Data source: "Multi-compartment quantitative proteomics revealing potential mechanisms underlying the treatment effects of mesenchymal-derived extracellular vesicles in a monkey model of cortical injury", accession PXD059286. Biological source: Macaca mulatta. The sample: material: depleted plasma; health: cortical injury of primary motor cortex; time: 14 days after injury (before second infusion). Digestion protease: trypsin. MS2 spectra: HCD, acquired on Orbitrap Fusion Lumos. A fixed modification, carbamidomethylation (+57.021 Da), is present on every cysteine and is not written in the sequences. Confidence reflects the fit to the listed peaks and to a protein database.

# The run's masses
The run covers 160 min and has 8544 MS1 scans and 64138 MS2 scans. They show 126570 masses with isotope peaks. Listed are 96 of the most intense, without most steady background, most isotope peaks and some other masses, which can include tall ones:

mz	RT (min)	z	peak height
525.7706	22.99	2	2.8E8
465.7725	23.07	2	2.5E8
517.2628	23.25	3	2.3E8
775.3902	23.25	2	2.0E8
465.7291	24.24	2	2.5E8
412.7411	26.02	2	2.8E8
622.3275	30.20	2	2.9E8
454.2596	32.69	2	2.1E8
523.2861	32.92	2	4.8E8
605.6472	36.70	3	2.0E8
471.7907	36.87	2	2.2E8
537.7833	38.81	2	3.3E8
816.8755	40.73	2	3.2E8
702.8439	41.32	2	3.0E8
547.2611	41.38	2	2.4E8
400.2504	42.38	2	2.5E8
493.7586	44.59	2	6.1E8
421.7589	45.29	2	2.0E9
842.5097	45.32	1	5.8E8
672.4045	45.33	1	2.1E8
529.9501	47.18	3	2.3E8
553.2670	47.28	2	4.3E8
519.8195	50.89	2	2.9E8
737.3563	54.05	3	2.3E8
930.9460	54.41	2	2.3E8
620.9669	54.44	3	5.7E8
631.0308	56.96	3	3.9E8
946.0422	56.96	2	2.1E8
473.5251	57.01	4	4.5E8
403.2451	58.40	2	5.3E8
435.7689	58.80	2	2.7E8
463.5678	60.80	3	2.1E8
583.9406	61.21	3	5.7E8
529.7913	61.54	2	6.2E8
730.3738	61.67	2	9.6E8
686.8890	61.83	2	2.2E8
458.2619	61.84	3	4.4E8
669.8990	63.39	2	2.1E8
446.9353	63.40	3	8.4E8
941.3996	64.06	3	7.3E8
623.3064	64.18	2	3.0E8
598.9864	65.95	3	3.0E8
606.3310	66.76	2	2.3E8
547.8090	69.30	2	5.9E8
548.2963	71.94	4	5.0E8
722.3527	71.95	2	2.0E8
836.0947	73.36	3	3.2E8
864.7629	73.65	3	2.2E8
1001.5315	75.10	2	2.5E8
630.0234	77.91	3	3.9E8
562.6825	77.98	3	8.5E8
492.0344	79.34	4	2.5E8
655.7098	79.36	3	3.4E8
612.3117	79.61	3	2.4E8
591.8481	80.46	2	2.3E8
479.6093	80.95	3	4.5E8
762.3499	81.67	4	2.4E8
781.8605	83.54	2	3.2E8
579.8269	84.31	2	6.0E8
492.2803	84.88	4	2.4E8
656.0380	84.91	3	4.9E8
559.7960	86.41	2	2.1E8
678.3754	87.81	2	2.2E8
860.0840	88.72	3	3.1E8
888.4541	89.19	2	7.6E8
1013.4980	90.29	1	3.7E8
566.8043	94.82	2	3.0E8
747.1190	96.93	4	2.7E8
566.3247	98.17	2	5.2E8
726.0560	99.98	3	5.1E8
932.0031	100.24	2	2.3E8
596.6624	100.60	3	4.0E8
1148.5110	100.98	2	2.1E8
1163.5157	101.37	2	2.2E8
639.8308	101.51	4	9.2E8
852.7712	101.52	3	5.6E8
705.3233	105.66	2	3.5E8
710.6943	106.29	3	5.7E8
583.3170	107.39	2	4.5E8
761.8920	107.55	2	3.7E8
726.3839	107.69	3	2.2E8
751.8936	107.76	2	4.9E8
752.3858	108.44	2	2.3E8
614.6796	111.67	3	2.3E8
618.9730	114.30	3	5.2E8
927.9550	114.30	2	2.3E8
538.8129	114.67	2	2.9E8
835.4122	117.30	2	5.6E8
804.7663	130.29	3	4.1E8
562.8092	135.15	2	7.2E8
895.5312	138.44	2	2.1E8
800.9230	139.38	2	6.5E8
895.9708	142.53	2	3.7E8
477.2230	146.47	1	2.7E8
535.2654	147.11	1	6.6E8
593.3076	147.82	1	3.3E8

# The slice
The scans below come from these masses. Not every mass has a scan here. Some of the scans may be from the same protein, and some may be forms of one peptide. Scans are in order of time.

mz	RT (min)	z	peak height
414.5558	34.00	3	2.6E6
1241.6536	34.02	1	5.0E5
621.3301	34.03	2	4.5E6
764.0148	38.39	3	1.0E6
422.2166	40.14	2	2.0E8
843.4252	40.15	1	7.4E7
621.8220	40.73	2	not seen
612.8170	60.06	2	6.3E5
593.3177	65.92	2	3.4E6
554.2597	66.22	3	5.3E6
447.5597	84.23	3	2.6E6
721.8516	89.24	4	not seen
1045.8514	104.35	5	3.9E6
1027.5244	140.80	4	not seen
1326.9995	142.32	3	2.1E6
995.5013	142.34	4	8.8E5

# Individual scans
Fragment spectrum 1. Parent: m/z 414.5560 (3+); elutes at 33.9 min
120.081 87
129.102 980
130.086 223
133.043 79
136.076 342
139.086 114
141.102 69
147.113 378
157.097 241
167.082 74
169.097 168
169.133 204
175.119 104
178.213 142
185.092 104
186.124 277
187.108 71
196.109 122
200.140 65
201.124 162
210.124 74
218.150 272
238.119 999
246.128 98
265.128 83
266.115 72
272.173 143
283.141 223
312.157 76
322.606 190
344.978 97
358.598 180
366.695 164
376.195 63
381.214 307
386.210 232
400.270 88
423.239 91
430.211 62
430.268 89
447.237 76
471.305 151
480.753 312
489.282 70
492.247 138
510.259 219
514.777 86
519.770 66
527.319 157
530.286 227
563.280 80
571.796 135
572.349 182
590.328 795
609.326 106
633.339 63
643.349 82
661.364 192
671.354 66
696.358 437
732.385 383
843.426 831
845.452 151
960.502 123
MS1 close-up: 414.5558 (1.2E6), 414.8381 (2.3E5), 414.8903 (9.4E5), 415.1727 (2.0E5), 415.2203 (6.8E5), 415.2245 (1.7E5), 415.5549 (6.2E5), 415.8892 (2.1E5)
Best hit: VNGKFSVEYAK, probability 99%
From: Alpha-2-HS-glycoprotein (AHSG, F6WRS6)
Labelled peaks: 120.08 -> Imm-F; 129.10 -> y1-H2O; 130.09 -> y1-NH3; 136.08 -> Imm-Y; 147.11 -> y1; 186.12 -> a2; 196.11 -> b2-H2O; 200.14 -> y2-H2O; 201.12 -> y2-NH3; 218.15 -> y2; 381.21 -> y3; 447.24 -> int. NGKF; 492.25 -> y4-H2O; 510.26 -> y4; 514.78 -> y9 2+; 563.28 -> y10-NH3 2+; 571.80 -> y10 2+; 609.33 -> y5; 633.34 -> b6; 696.36 -> y6; 843.43 -> y7

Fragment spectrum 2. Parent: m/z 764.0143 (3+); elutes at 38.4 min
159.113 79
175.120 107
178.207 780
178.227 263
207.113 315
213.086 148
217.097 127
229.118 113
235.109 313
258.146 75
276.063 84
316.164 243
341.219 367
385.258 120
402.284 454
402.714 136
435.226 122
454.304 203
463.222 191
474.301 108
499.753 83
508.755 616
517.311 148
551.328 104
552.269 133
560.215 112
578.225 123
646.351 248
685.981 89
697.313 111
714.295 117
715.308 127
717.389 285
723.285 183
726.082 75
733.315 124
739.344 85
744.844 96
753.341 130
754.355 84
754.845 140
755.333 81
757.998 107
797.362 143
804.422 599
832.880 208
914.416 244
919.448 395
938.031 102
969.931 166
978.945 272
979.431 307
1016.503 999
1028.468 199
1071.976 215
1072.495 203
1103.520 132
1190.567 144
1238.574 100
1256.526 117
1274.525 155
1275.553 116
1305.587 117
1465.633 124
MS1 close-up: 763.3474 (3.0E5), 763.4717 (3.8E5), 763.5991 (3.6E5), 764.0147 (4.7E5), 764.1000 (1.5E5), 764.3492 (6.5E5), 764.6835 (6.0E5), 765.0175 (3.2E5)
Best hit: FSVEYAKCDSSPDSAEDVRK, probability 99%
From: Alpha-2-HS-glycoprotein (AHSG, F6WRS6)
Labelled peaks: 207.11 -> a2; 213.09 -> int. PD; 217.10 -> b2-H2O; 229.12 -> int. VE; 235.11 -> b2; 276.06 -> int. CD; 316.16 -> b3-H2O; 385.26 -> y3-NH3; 402.28 -> y3; 402.71 -> y7 2+; 435.23 -> a4; 463.22 -> b4; 499.75 -> y9-H2O 2+; 508.76 -> y9 2+; 517.31 -> y4; 552.27 -> y10 2+; 646.35 -> y5; 685.98 -> y18 3+; 697.31 -> b6; 717.39 -> y6; 733.32 -> y13 2+; 797.36 -> y14 2+; 804.42 -> y7; 832.88 -> y15 2+; 914.42 -> y16 2+; 919.45 -> y8; 969.93 -> y17-H2O 2+; 978.95 -> y17 2+; 1016.50 -> y9; 1028.47 -> y18 2+; 1071.98 -> y19 2+; 1103.52 -> y10; 1190.57 -> y11; 1256.53 -> b11-H2O; 1274.53 -> b11; 1305.59 -> y12; 1465.63 -> y13

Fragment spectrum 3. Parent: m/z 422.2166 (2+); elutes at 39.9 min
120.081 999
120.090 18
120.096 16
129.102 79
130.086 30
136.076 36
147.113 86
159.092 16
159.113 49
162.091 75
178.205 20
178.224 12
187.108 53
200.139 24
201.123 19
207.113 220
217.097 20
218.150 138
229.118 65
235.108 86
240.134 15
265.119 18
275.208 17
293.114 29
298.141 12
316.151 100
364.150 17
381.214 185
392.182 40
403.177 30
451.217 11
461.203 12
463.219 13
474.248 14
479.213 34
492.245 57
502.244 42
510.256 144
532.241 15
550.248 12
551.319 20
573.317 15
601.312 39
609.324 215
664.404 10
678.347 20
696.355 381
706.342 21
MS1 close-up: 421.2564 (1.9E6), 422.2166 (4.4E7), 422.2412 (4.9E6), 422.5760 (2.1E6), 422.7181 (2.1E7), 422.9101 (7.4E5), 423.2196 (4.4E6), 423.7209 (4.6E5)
Against scan 1, this peptide measures about 398.23 Da lighter. Shared peaks include that scan's y1, y2, y3, y4, y5 and y6. Moved by the same mass: scan 1's b6 to 235.11 (b2 here).
Best hit: FSVEYAK, probability 99%
From: Alpha-2-HS-glycoprotein (AHSG, F6WRS6)
Labelled peaks: 120.08 -> Imm-F; 129.10 -> y1-H2O; 130.09 -> y1-NH3; 136.08 -> Imm-Y; 147.11 -> y1; 159.11 -> int. SV-CO; 187.11 -> int. SV; 200.14 -> y2-H2O; 201.12 -> y2-NH3; 207.11 -> a2; 217.10 -> b2-H2O; 218.15 -> y2; 229.12 -> int. VE; 235.11 -> b2; 265.12 -> int. EY-CO; 293.11 -> int. EY; 298.14 -> int. SVE-H2O; 316.15 -> int. SVE; 364.15 -> int. EYA; 381.21 -> y3; 392.18 -> int. VEY; 463.22 -> b4; 479.21 -> int. SVEY; 492.25 -> y4-H2O; 510.26 -> y4; 609.32 -> y5; 678.35 -> y6-H2O; 696.36 -> y6
Probably co-isolated: MRDVVLFEKK, charge 3, m/z 422.24; its peaks: 275.21 -> y2; 403.18 -> b3; 502.24 -> b4; 551.32 -> y4; 601.31 -> b5; 664.40 -> y5

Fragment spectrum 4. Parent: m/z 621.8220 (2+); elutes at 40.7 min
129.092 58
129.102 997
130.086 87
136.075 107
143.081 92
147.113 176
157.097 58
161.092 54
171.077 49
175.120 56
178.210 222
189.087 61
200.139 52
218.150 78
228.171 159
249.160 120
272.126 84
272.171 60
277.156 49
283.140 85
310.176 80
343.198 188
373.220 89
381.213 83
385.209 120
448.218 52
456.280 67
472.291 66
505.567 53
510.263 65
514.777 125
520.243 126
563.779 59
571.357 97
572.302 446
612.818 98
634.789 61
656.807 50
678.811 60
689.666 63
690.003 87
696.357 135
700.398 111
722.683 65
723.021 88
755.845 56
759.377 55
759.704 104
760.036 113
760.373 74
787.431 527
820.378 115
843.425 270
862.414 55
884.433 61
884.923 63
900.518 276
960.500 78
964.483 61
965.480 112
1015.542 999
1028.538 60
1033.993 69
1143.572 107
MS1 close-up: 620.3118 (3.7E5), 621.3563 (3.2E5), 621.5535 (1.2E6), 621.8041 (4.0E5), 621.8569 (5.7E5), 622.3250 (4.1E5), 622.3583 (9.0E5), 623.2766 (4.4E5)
Against scan 1, the neutral mass is about 0.98 Da heavier. Recurring here: that scan's y1, y2, y3, y4, y6, y7 and y9 2+.
Best hit: VN[Deamidated]GKFSVEYAK, probability 99%
From: Alpha-2-HS-glycoprotein (AHSG, F6WRS6)
Labelled peaks: 129.10 -> y1-H2O; 130.09 -> y1-NH3; 136.08 -> Imm-Y; 147.11 -> y1; 200.14 -> y2-H2O; 218.15 -> y2; 272.13 -> b3; 381.21 -> y3; 510.26 -> y4; 514.78 -> y9 2+; 563.78 -> y10-NH3 2+; 612.82 -> precursor-H2O 2+; 696.36 -> y6; 843.43 -> y7; 862.41 -> b8; 1028.54 -> y9; 1143.57 -> y10

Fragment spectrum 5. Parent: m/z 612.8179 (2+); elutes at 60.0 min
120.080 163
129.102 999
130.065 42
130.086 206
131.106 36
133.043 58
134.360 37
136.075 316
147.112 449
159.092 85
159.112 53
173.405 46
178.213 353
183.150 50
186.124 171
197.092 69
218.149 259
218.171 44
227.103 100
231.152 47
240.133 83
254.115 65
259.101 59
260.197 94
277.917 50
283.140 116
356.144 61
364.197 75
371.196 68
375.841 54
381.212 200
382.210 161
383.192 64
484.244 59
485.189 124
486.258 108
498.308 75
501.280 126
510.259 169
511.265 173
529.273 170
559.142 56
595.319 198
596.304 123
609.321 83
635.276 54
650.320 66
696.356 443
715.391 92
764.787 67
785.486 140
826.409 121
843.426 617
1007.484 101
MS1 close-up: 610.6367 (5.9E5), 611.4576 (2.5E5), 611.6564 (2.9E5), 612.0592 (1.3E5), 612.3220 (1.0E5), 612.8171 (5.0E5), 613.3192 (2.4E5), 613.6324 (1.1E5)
Against scan 1, this peptide measures about 17.02 Da lighter. Recurring here: scan 1's y1, y2, y3, y4, y5, y6 and y7.
Best hit: VN[Ammonia-loss]GKFSVEYAK, probability 75%
From: Alpha-2-HS-glycoprotein (AHSG, F6WRS6), if the peptide is right
Labelled peaks: 120.08 -> Imm-F; 129.10 -> y1-H2O; 130.09 -> y1-NH3; 136.08 -> Imm-Y; 147.11 -> y1; 186.12 -> int. GK; 197.09 -> b2; 218.15 -> y2; 254.12 -> b3; 283.14 -> int. N[Ammonia-loss]GK; 364.20 -> b4-H2O; 381.21 -> y3; 382.21 -> b4; 486.26 -> y8 2+; 501.28 -> a5; 510.26 -> y4; 511.27 -> b5-H2O; 529.27 -> b5; 609.32 -> y5; 696.36 -> y6; 715.39 -> b7; 826.41 -> b8-H2O; 843.43 -> y7; 1007.48 -> b9

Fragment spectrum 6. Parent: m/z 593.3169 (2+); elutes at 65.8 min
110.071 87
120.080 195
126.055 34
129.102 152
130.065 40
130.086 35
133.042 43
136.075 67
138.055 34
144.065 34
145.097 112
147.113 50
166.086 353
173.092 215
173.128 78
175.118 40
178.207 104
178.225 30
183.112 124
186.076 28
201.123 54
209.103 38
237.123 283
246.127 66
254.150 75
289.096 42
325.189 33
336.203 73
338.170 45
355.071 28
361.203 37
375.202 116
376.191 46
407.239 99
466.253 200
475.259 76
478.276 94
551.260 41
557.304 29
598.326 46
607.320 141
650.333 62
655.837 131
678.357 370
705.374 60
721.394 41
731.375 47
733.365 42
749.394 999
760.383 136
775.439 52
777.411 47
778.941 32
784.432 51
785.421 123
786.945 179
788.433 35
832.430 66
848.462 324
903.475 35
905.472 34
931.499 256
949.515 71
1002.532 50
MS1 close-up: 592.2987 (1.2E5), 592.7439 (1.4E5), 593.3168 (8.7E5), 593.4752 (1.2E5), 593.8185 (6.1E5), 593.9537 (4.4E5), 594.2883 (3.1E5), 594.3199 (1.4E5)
Best hit: VVHAAEAAVTAF, probability 99%
From: Alpha-2-HS-glycoprotein (AHSG, F6WRS6)
Labelled peaks: 110.07 -> Imm-H; 120.08 -> Imm-F; 145.10 -> int. TA-CO; 166.09 -> y1; 173.09 -> int. TA; 173.13 -> int. VT-CO; 183.11 -> int. VT-H2O; 201.12 -> int. VT; 209.10 -> int. HA; 237.12 -> y2; 336.20 -> b3; 338.17 -> y3; 375.20 -> b8 2+; 407.24 -> b4; 466.25 -> b10-H2O 2+; 475.26 -> b10 2+; 478.28 -> b5; 607.32 -> b6; 678.36 -> b7; 721.39 -> a8; 749.39 -> b8; 848.46 -> b9; 931.50 -> b10-H2O; 949.52 -> b10; 1002.53 -> b11-H2O

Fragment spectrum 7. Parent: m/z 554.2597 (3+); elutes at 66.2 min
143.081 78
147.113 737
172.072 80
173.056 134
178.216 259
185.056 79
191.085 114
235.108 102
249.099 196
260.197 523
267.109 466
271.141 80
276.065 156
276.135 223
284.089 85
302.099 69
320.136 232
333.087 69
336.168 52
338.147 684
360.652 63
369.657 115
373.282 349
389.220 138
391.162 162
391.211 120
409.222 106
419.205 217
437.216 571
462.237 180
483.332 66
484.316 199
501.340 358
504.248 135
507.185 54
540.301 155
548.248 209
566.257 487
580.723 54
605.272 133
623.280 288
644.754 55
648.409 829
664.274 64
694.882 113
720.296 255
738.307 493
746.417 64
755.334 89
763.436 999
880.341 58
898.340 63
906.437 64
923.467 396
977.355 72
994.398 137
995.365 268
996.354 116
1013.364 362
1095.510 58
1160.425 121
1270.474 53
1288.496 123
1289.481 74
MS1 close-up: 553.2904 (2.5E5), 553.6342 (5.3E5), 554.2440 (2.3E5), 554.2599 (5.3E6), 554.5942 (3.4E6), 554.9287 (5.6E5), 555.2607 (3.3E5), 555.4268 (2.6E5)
Best hit: EHAVEGDCDFQLLK, probability 99%
From: Alpha-2-HS-glycoprotein (AHSG, F6WRS6)
Labelled peaks: 147.11 -> y1; 173.06 -> int. GD; 249.10 -> b2-H2O; 260.20 -> y2; 267.11 -> b2; 276.07 -> int. DC; 276.14 -> int. FQ; 284.09 -> int. EGD-H2O; 302.10 -> int. EGD; 320.14 -> b3-H2O; 333.09 -> int. GDC; 338.15 -> b3; 360.65 -> b7-H2O 2+; 369.66 -> b7 2+; 373.28 -> y3; 389.22 -> int. FQL; 391.16 -> int. DFQ; 409.22 -> a4; 419.21 -> b4-H2O; 437.22 -> b4; 462.24 -> y7 2+; 483.33 -> y4-H2O; 484.32 -> y4-NH3; 501.34 -> y4; 504.25 -> int. DFQL; 507.19 -> b9 2+; 566.26 -> b5; 580.72 -> b10 2+; 605.27 -> b6-H2O; 623.28 -> b6; 644.75 -> b11 2+; 648.41 -> y5; 720.30 -> b7-H2O; 738.31 -> b7; 763.44 -> y6; 898.34 -> b8; 906.44 -> y7-NH3; 923.47 -> y7; 1013.36 -> b9; 1095.51 -> y9; 1160.43 -> b10; 1270.47 -> b11-H2O; 1288.50 -> b11

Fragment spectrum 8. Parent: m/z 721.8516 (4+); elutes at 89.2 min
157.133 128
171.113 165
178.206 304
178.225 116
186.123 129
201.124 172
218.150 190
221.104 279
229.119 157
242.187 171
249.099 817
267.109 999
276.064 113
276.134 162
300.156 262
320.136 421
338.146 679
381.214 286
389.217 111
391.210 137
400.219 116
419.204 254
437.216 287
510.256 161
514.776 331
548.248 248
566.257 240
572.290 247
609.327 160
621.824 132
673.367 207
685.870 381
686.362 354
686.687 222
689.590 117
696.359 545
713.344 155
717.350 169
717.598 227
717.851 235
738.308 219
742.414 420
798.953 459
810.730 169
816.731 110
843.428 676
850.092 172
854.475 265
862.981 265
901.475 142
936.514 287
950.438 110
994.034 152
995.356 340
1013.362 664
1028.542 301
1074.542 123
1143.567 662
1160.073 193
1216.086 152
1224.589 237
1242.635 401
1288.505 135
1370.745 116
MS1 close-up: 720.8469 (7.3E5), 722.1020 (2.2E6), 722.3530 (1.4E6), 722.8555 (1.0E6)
Against scan 4, this peptide measures about 1641.75 Da heavier. The peaks in common include that scan's y2, y3, y4, y6, y7, y9, y9 2+ and y10.
Best hit: EHAVEGDCDFQLLKVN[Deamidated]GKFSVEYAK, probability 99%
From: Alpha-2-HS-glycoprotein (AHSG, F6WRS6)
Labelled peaks: 171.11 -> int. AV; 186.12 -> int. GK; 201.12 -> y2-NH3; 218.15 -> y2; 229.12 -> int. VE; 242.19 -> int. LK; 249.10 -> b2-H2O; 267.11 -> b2; 276.06 -> int. DC; 276.13 -> int. FQ; 300.16 -> int. AVE; 320.14 -> b3-H2O; 338.15 -> b3; 381.21 -> y3; 389.22 -> int. FQL; 400.22 -> int. KVN[Deamidated]G; 419.20 -> b4-H2O; 437.22 -> b4; 510.26 -> y4; 514.78 -> y9 2+; 566.26 -> b5; 572.29 -> y10 2+; 609.33 -> y5; 621.82 -> y11 2+; 685.87 -> y12 2+; 689.59 -> y24 4+; 696.36 -> y6; 717.35 -> precursor-H2O 4+; 717.60 -> precursor-NH3 4+; 717.85 -> precursor-NH3 4+ isotope; 738.31 -> b7; 742.41 -> y13 2+; 798.95 -> y14 2+; 816.73 -> y21 3+; 843.43 -> y7; 854.48 -> y15-NH3 2+; 862.98 -> y15 2+; 936.51 -> y16 2+; 994.03 -> y17 2+; 995.36 -> b9-H2O; 1013.36 -> b9; 1028.54 -> y9; 1143.57 -> y10; 1160.07 -> y20 2+; 1216.09 -> y21-NH3 2+; 1224.59 -> y21 2+; 1242.64 -> y11; 1288.51 -> b11; 1370.75 -> y12

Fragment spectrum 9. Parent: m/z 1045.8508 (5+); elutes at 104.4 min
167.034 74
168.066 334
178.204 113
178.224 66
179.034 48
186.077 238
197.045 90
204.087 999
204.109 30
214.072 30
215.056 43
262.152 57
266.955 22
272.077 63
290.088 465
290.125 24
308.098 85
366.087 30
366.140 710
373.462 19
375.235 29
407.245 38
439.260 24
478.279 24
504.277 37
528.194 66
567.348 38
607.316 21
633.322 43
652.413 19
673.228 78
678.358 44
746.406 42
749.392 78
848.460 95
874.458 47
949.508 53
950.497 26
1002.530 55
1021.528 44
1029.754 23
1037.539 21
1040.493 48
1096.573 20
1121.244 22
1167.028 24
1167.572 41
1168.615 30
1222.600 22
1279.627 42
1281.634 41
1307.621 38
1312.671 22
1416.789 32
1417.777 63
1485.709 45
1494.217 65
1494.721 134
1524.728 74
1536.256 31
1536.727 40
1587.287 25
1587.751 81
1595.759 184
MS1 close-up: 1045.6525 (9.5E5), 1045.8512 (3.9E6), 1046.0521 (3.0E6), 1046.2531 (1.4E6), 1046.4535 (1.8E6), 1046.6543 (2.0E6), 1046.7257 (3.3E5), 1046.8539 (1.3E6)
Best hit: VVHAAEAAVTAFNAQNN[Glycan:HexNAc4Hex5NeuGc2]GSNFQLEEISR isolated at M+1, probability 90%
From: Alpha-2-HS-glycoprotein (AHSG, F6WRS6)
Labelled peaks: 168.07 -> HexNAc-2H2O; 186.08 -> HexNAc-H2O; 204.09 -> HexNAc; 262.15 -> y2; 290.09 -> NeuGc-H2O; 308.10 -> NeuGc; 366.14 -> HexHexNAc; 375.24 -> y3; 407.25 -> b4; 478.28 -> b5; 504.28 -> y4; 528.19 -> Hex2HexNAc; 607.32 -> b6; 633.32 -> y5; 678.36 -> b7; 746.41 -> y6; 749.39 -> b8; 848.46 -> b9; 874.46 -> y7; 949.51 -> b10; 1002.53 -> b11-H2O; 1021.53 -> y8; 1222.60 -> y10; 1279.63 -> y11; 1281.63 -> b13; 1494.22 -> Y0 2+; 1494.72 -> Y0 2+ isotope; 1595.76 -> Y1 2+

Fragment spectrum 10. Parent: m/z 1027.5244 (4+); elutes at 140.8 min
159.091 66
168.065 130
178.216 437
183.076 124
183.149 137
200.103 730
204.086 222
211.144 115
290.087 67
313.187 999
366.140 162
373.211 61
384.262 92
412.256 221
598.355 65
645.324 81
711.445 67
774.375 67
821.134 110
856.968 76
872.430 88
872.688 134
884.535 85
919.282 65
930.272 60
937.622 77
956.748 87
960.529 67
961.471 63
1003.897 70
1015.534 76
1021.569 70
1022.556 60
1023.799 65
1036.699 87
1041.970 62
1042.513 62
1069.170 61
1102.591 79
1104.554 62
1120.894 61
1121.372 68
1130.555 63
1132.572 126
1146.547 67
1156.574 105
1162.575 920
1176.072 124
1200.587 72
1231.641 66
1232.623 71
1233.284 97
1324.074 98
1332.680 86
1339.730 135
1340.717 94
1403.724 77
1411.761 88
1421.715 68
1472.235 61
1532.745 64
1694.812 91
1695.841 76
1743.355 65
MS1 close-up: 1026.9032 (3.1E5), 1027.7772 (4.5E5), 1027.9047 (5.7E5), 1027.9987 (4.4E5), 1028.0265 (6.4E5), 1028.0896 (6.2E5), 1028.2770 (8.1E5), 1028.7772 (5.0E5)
Best hit: AQLVPLPPSTYVEFTISGTDCVAKEATEAANCNLLAKK, probability 90%
From: Alpha-2-HS-glycoprotein (AHSG, F6WRS6)
Labelled peaks: 183.08 -> b2-NH3; 183.15 -> int. PL-CO; 200.10 -> b2; 211.14 -> int. PL; 313.19 -> b3; 384.26 -> a4; 412.26 -> b4; 645.32 -> int. PPSTYV; 960.53 -> y8; 1102.59 -> y10; 1132.57 -> y21 2+; 1162.58 -> y32 3+; 1176.07 -> y22 2+; 1231.64 -> y11; 1232.62 -> y23 2+; 1332.68 -> y12; 1403.72 -> y13; 1532.75 -> y14; 1694.81 -> y31 2+; 1743.36 -> y32 2+

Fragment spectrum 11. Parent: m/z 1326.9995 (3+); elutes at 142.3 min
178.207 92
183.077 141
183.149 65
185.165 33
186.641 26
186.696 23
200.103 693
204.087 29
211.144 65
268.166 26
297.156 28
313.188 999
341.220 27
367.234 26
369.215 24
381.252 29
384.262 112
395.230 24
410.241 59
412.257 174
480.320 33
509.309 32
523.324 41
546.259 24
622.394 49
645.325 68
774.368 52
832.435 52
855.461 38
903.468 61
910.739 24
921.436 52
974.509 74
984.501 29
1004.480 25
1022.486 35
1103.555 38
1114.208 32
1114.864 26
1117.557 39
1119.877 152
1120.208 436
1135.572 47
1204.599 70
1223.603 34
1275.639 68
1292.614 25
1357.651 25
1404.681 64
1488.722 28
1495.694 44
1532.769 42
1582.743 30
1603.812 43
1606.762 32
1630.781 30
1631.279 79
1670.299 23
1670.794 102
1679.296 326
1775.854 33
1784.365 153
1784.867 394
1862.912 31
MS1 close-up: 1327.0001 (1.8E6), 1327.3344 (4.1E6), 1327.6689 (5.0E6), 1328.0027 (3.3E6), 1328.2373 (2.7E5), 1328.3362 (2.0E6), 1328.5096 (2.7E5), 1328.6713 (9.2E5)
Against scan 10, this peptide measures about 128.09 Da lighter. Shared peaks include scan 10's b2, b3 and b4. Moved by the same mass: that scan's y8 to 832.44 (y7 here), y10 to 974.51 (y9 here), y11 to 1103.56 (y10 here), y12 to 1204.60 (y11 here), y13 to 1275.64 (y12 here).
Best hit: AQLVPLPPSTYVEFTISGTDCVAKEATEAANCNLLAK, probability 99%
From: Alpha-2-HS-glycoprotein (AHSG, F6WRS6)
Labelled peaks: 183.08 -> b2-NH3; 183.15 -> int. PL-CO; 200.10 -> b2; 211.14 -> int. PL; 313.19 -> b3; 341.22 -> int. QLV; 384.26 -> a4; 395.23 -> b4-NH3; 412.26 -> b4; 509.31 -> b5; 546.26 -> int. PPSTY; 622.39 -> b6; 645.33 -> int. PPSTYV; 832.44 -> y7; 903.47 -> y8; 974.51 -> y9; 1103.56 -> y10; 1204.60 -> y11; 1275.64 -> y12; 1292.61 -> y24 2+; 1404.68 -> y13; 1532.77 -> y14; 1603.81 -> y15; 1630.78 -> y30 2+; 1631.28 -> y30 2+ isotope; 1670.30 -> y31-H2O 2+; 1670.79 -> y31-NH3 2+; 1679.30 -> y31 2+; 1775.85 -> y33-NH3 2+; 1784.37 -> y33 2+; 1784.87 -> y33 2+ isotope; 1862.91 -> y17

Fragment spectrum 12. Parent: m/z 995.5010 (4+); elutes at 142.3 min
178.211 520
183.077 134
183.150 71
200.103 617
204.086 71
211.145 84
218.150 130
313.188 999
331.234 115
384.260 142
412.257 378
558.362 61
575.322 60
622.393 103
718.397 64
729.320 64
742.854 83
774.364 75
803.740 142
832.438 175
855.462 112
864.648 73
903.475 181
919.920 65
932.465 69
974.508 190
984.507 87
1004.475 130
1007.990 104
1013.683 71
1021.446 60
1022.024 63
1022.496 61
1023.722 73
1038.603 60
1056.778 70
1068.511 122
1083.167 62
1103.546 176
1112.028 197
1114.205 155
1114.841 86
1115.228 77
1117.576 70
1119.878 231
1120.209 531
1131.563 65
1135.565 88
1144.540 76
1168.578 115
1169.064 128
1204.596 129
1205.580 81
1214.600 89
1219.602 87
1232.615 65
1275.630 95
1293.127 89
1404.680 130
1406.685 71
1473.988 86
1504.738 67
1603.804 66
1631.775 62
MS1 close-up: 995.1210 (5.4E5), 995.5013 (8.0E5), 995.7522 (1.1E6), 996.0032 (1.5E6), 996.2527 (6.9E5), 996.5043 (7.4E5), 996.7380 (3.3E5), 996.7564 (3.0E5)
The same neutral mass as scan 11, in a different charge state and at about the same time. The peaks in common include that scan's y7, y8, y9, y10, y11, y12, y13 and y15.
Best hit: AQLVPLPPSTYVEFTISGTDCVAKEATEAANCNLLAK, probability 99%
From: Alpha-2-HS-glycoprotein (AHSG, F6WRS6)
Labelled peaks: 183.08 -> b2-NH3; 183.15 -> int. PL-CO; 200.10 -> b2; 211.15 -> int. PL; 218.15 -> y2; 313.19 -> b3; 331.23 -> y3; 384.26 -> a4; 412.26 -> b4; 558.36 -> y5; 622.39 -> b6; 718.40 -> y6; 832.44 -> y7; 903.48 -> y8; 974.51 -> y9; 1068.51 -> y20 2+; 1103.55 -> y10; 1112.03 -> y21 2+; 1119.88 -> y31 3+; 1120.21 -> y31 3+ isotope; 1168.58 -> y22 2+; 1204.60 -> y11; 1275.63 -> y12; 1404.68 -> y13; 1406.69 -> y26 2+; 1603.80 -> y15

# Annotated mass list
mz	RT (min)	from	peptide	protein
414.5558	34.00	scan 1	VNGKFSVEYAK	AHSG
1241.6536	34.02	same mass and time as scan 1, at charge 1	VNGKFSVEYAK	AHSG
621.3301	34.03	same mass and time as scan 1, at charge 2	VNGKFSVEYAK	AHSG
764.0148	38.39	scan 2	FSVEYAKCDSSPDSAEDVRK	AHSG
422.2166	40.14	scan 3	FSVEYAK	AHSG
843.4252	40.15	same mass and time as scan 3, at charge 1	FSVEYAK	AHSG
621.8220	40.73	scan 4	VN[Deamidated]GKFSVEYAK	AHSG
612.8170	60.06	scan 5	VN[Ammonia-loss]GKFSVEYAK (uncertain)	AHSG, if the peptide is right
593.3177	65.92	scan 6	VVHAAEAAVTAF	AHSG
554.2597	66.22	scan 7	EHAVEGDCDFQLLK	AHSG
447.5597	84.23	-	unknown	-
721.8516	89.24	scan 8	EHAVEGDCDFQLLKVN[Deamidated]GKFSVEYAK	AHSG
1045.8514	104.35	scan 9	VVHAAEAAVTAFNAQNN[Glycan:HexNAc4Hex5NeuGc2]GSNFQLEEISR isolated at M+1	AHSG
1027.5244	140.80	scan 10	AQLVPLPPSTYVEFTISGTDCVAKEATEAANCNLLAKK	AHSG
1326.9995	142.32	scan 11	AQLVPLPPSTYVEFTISGTDCVAKEATEAANCNLLAK	AHSG
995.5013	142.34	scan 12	AQLVPLPPSTYVEFTISGTDCVAKEATEAANCNLLAK	AHSG

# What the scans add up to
- Scans 1, 2, 3, 4, 6, 7, 8, 9, 10, 11 and 12: 9 peptides of Alpha-2-HS-glycoprotein (AHSG, F6WRS6). These scans cover residues 96-133 and 149-214 of its 356 residues. Scan 5 may belong here too.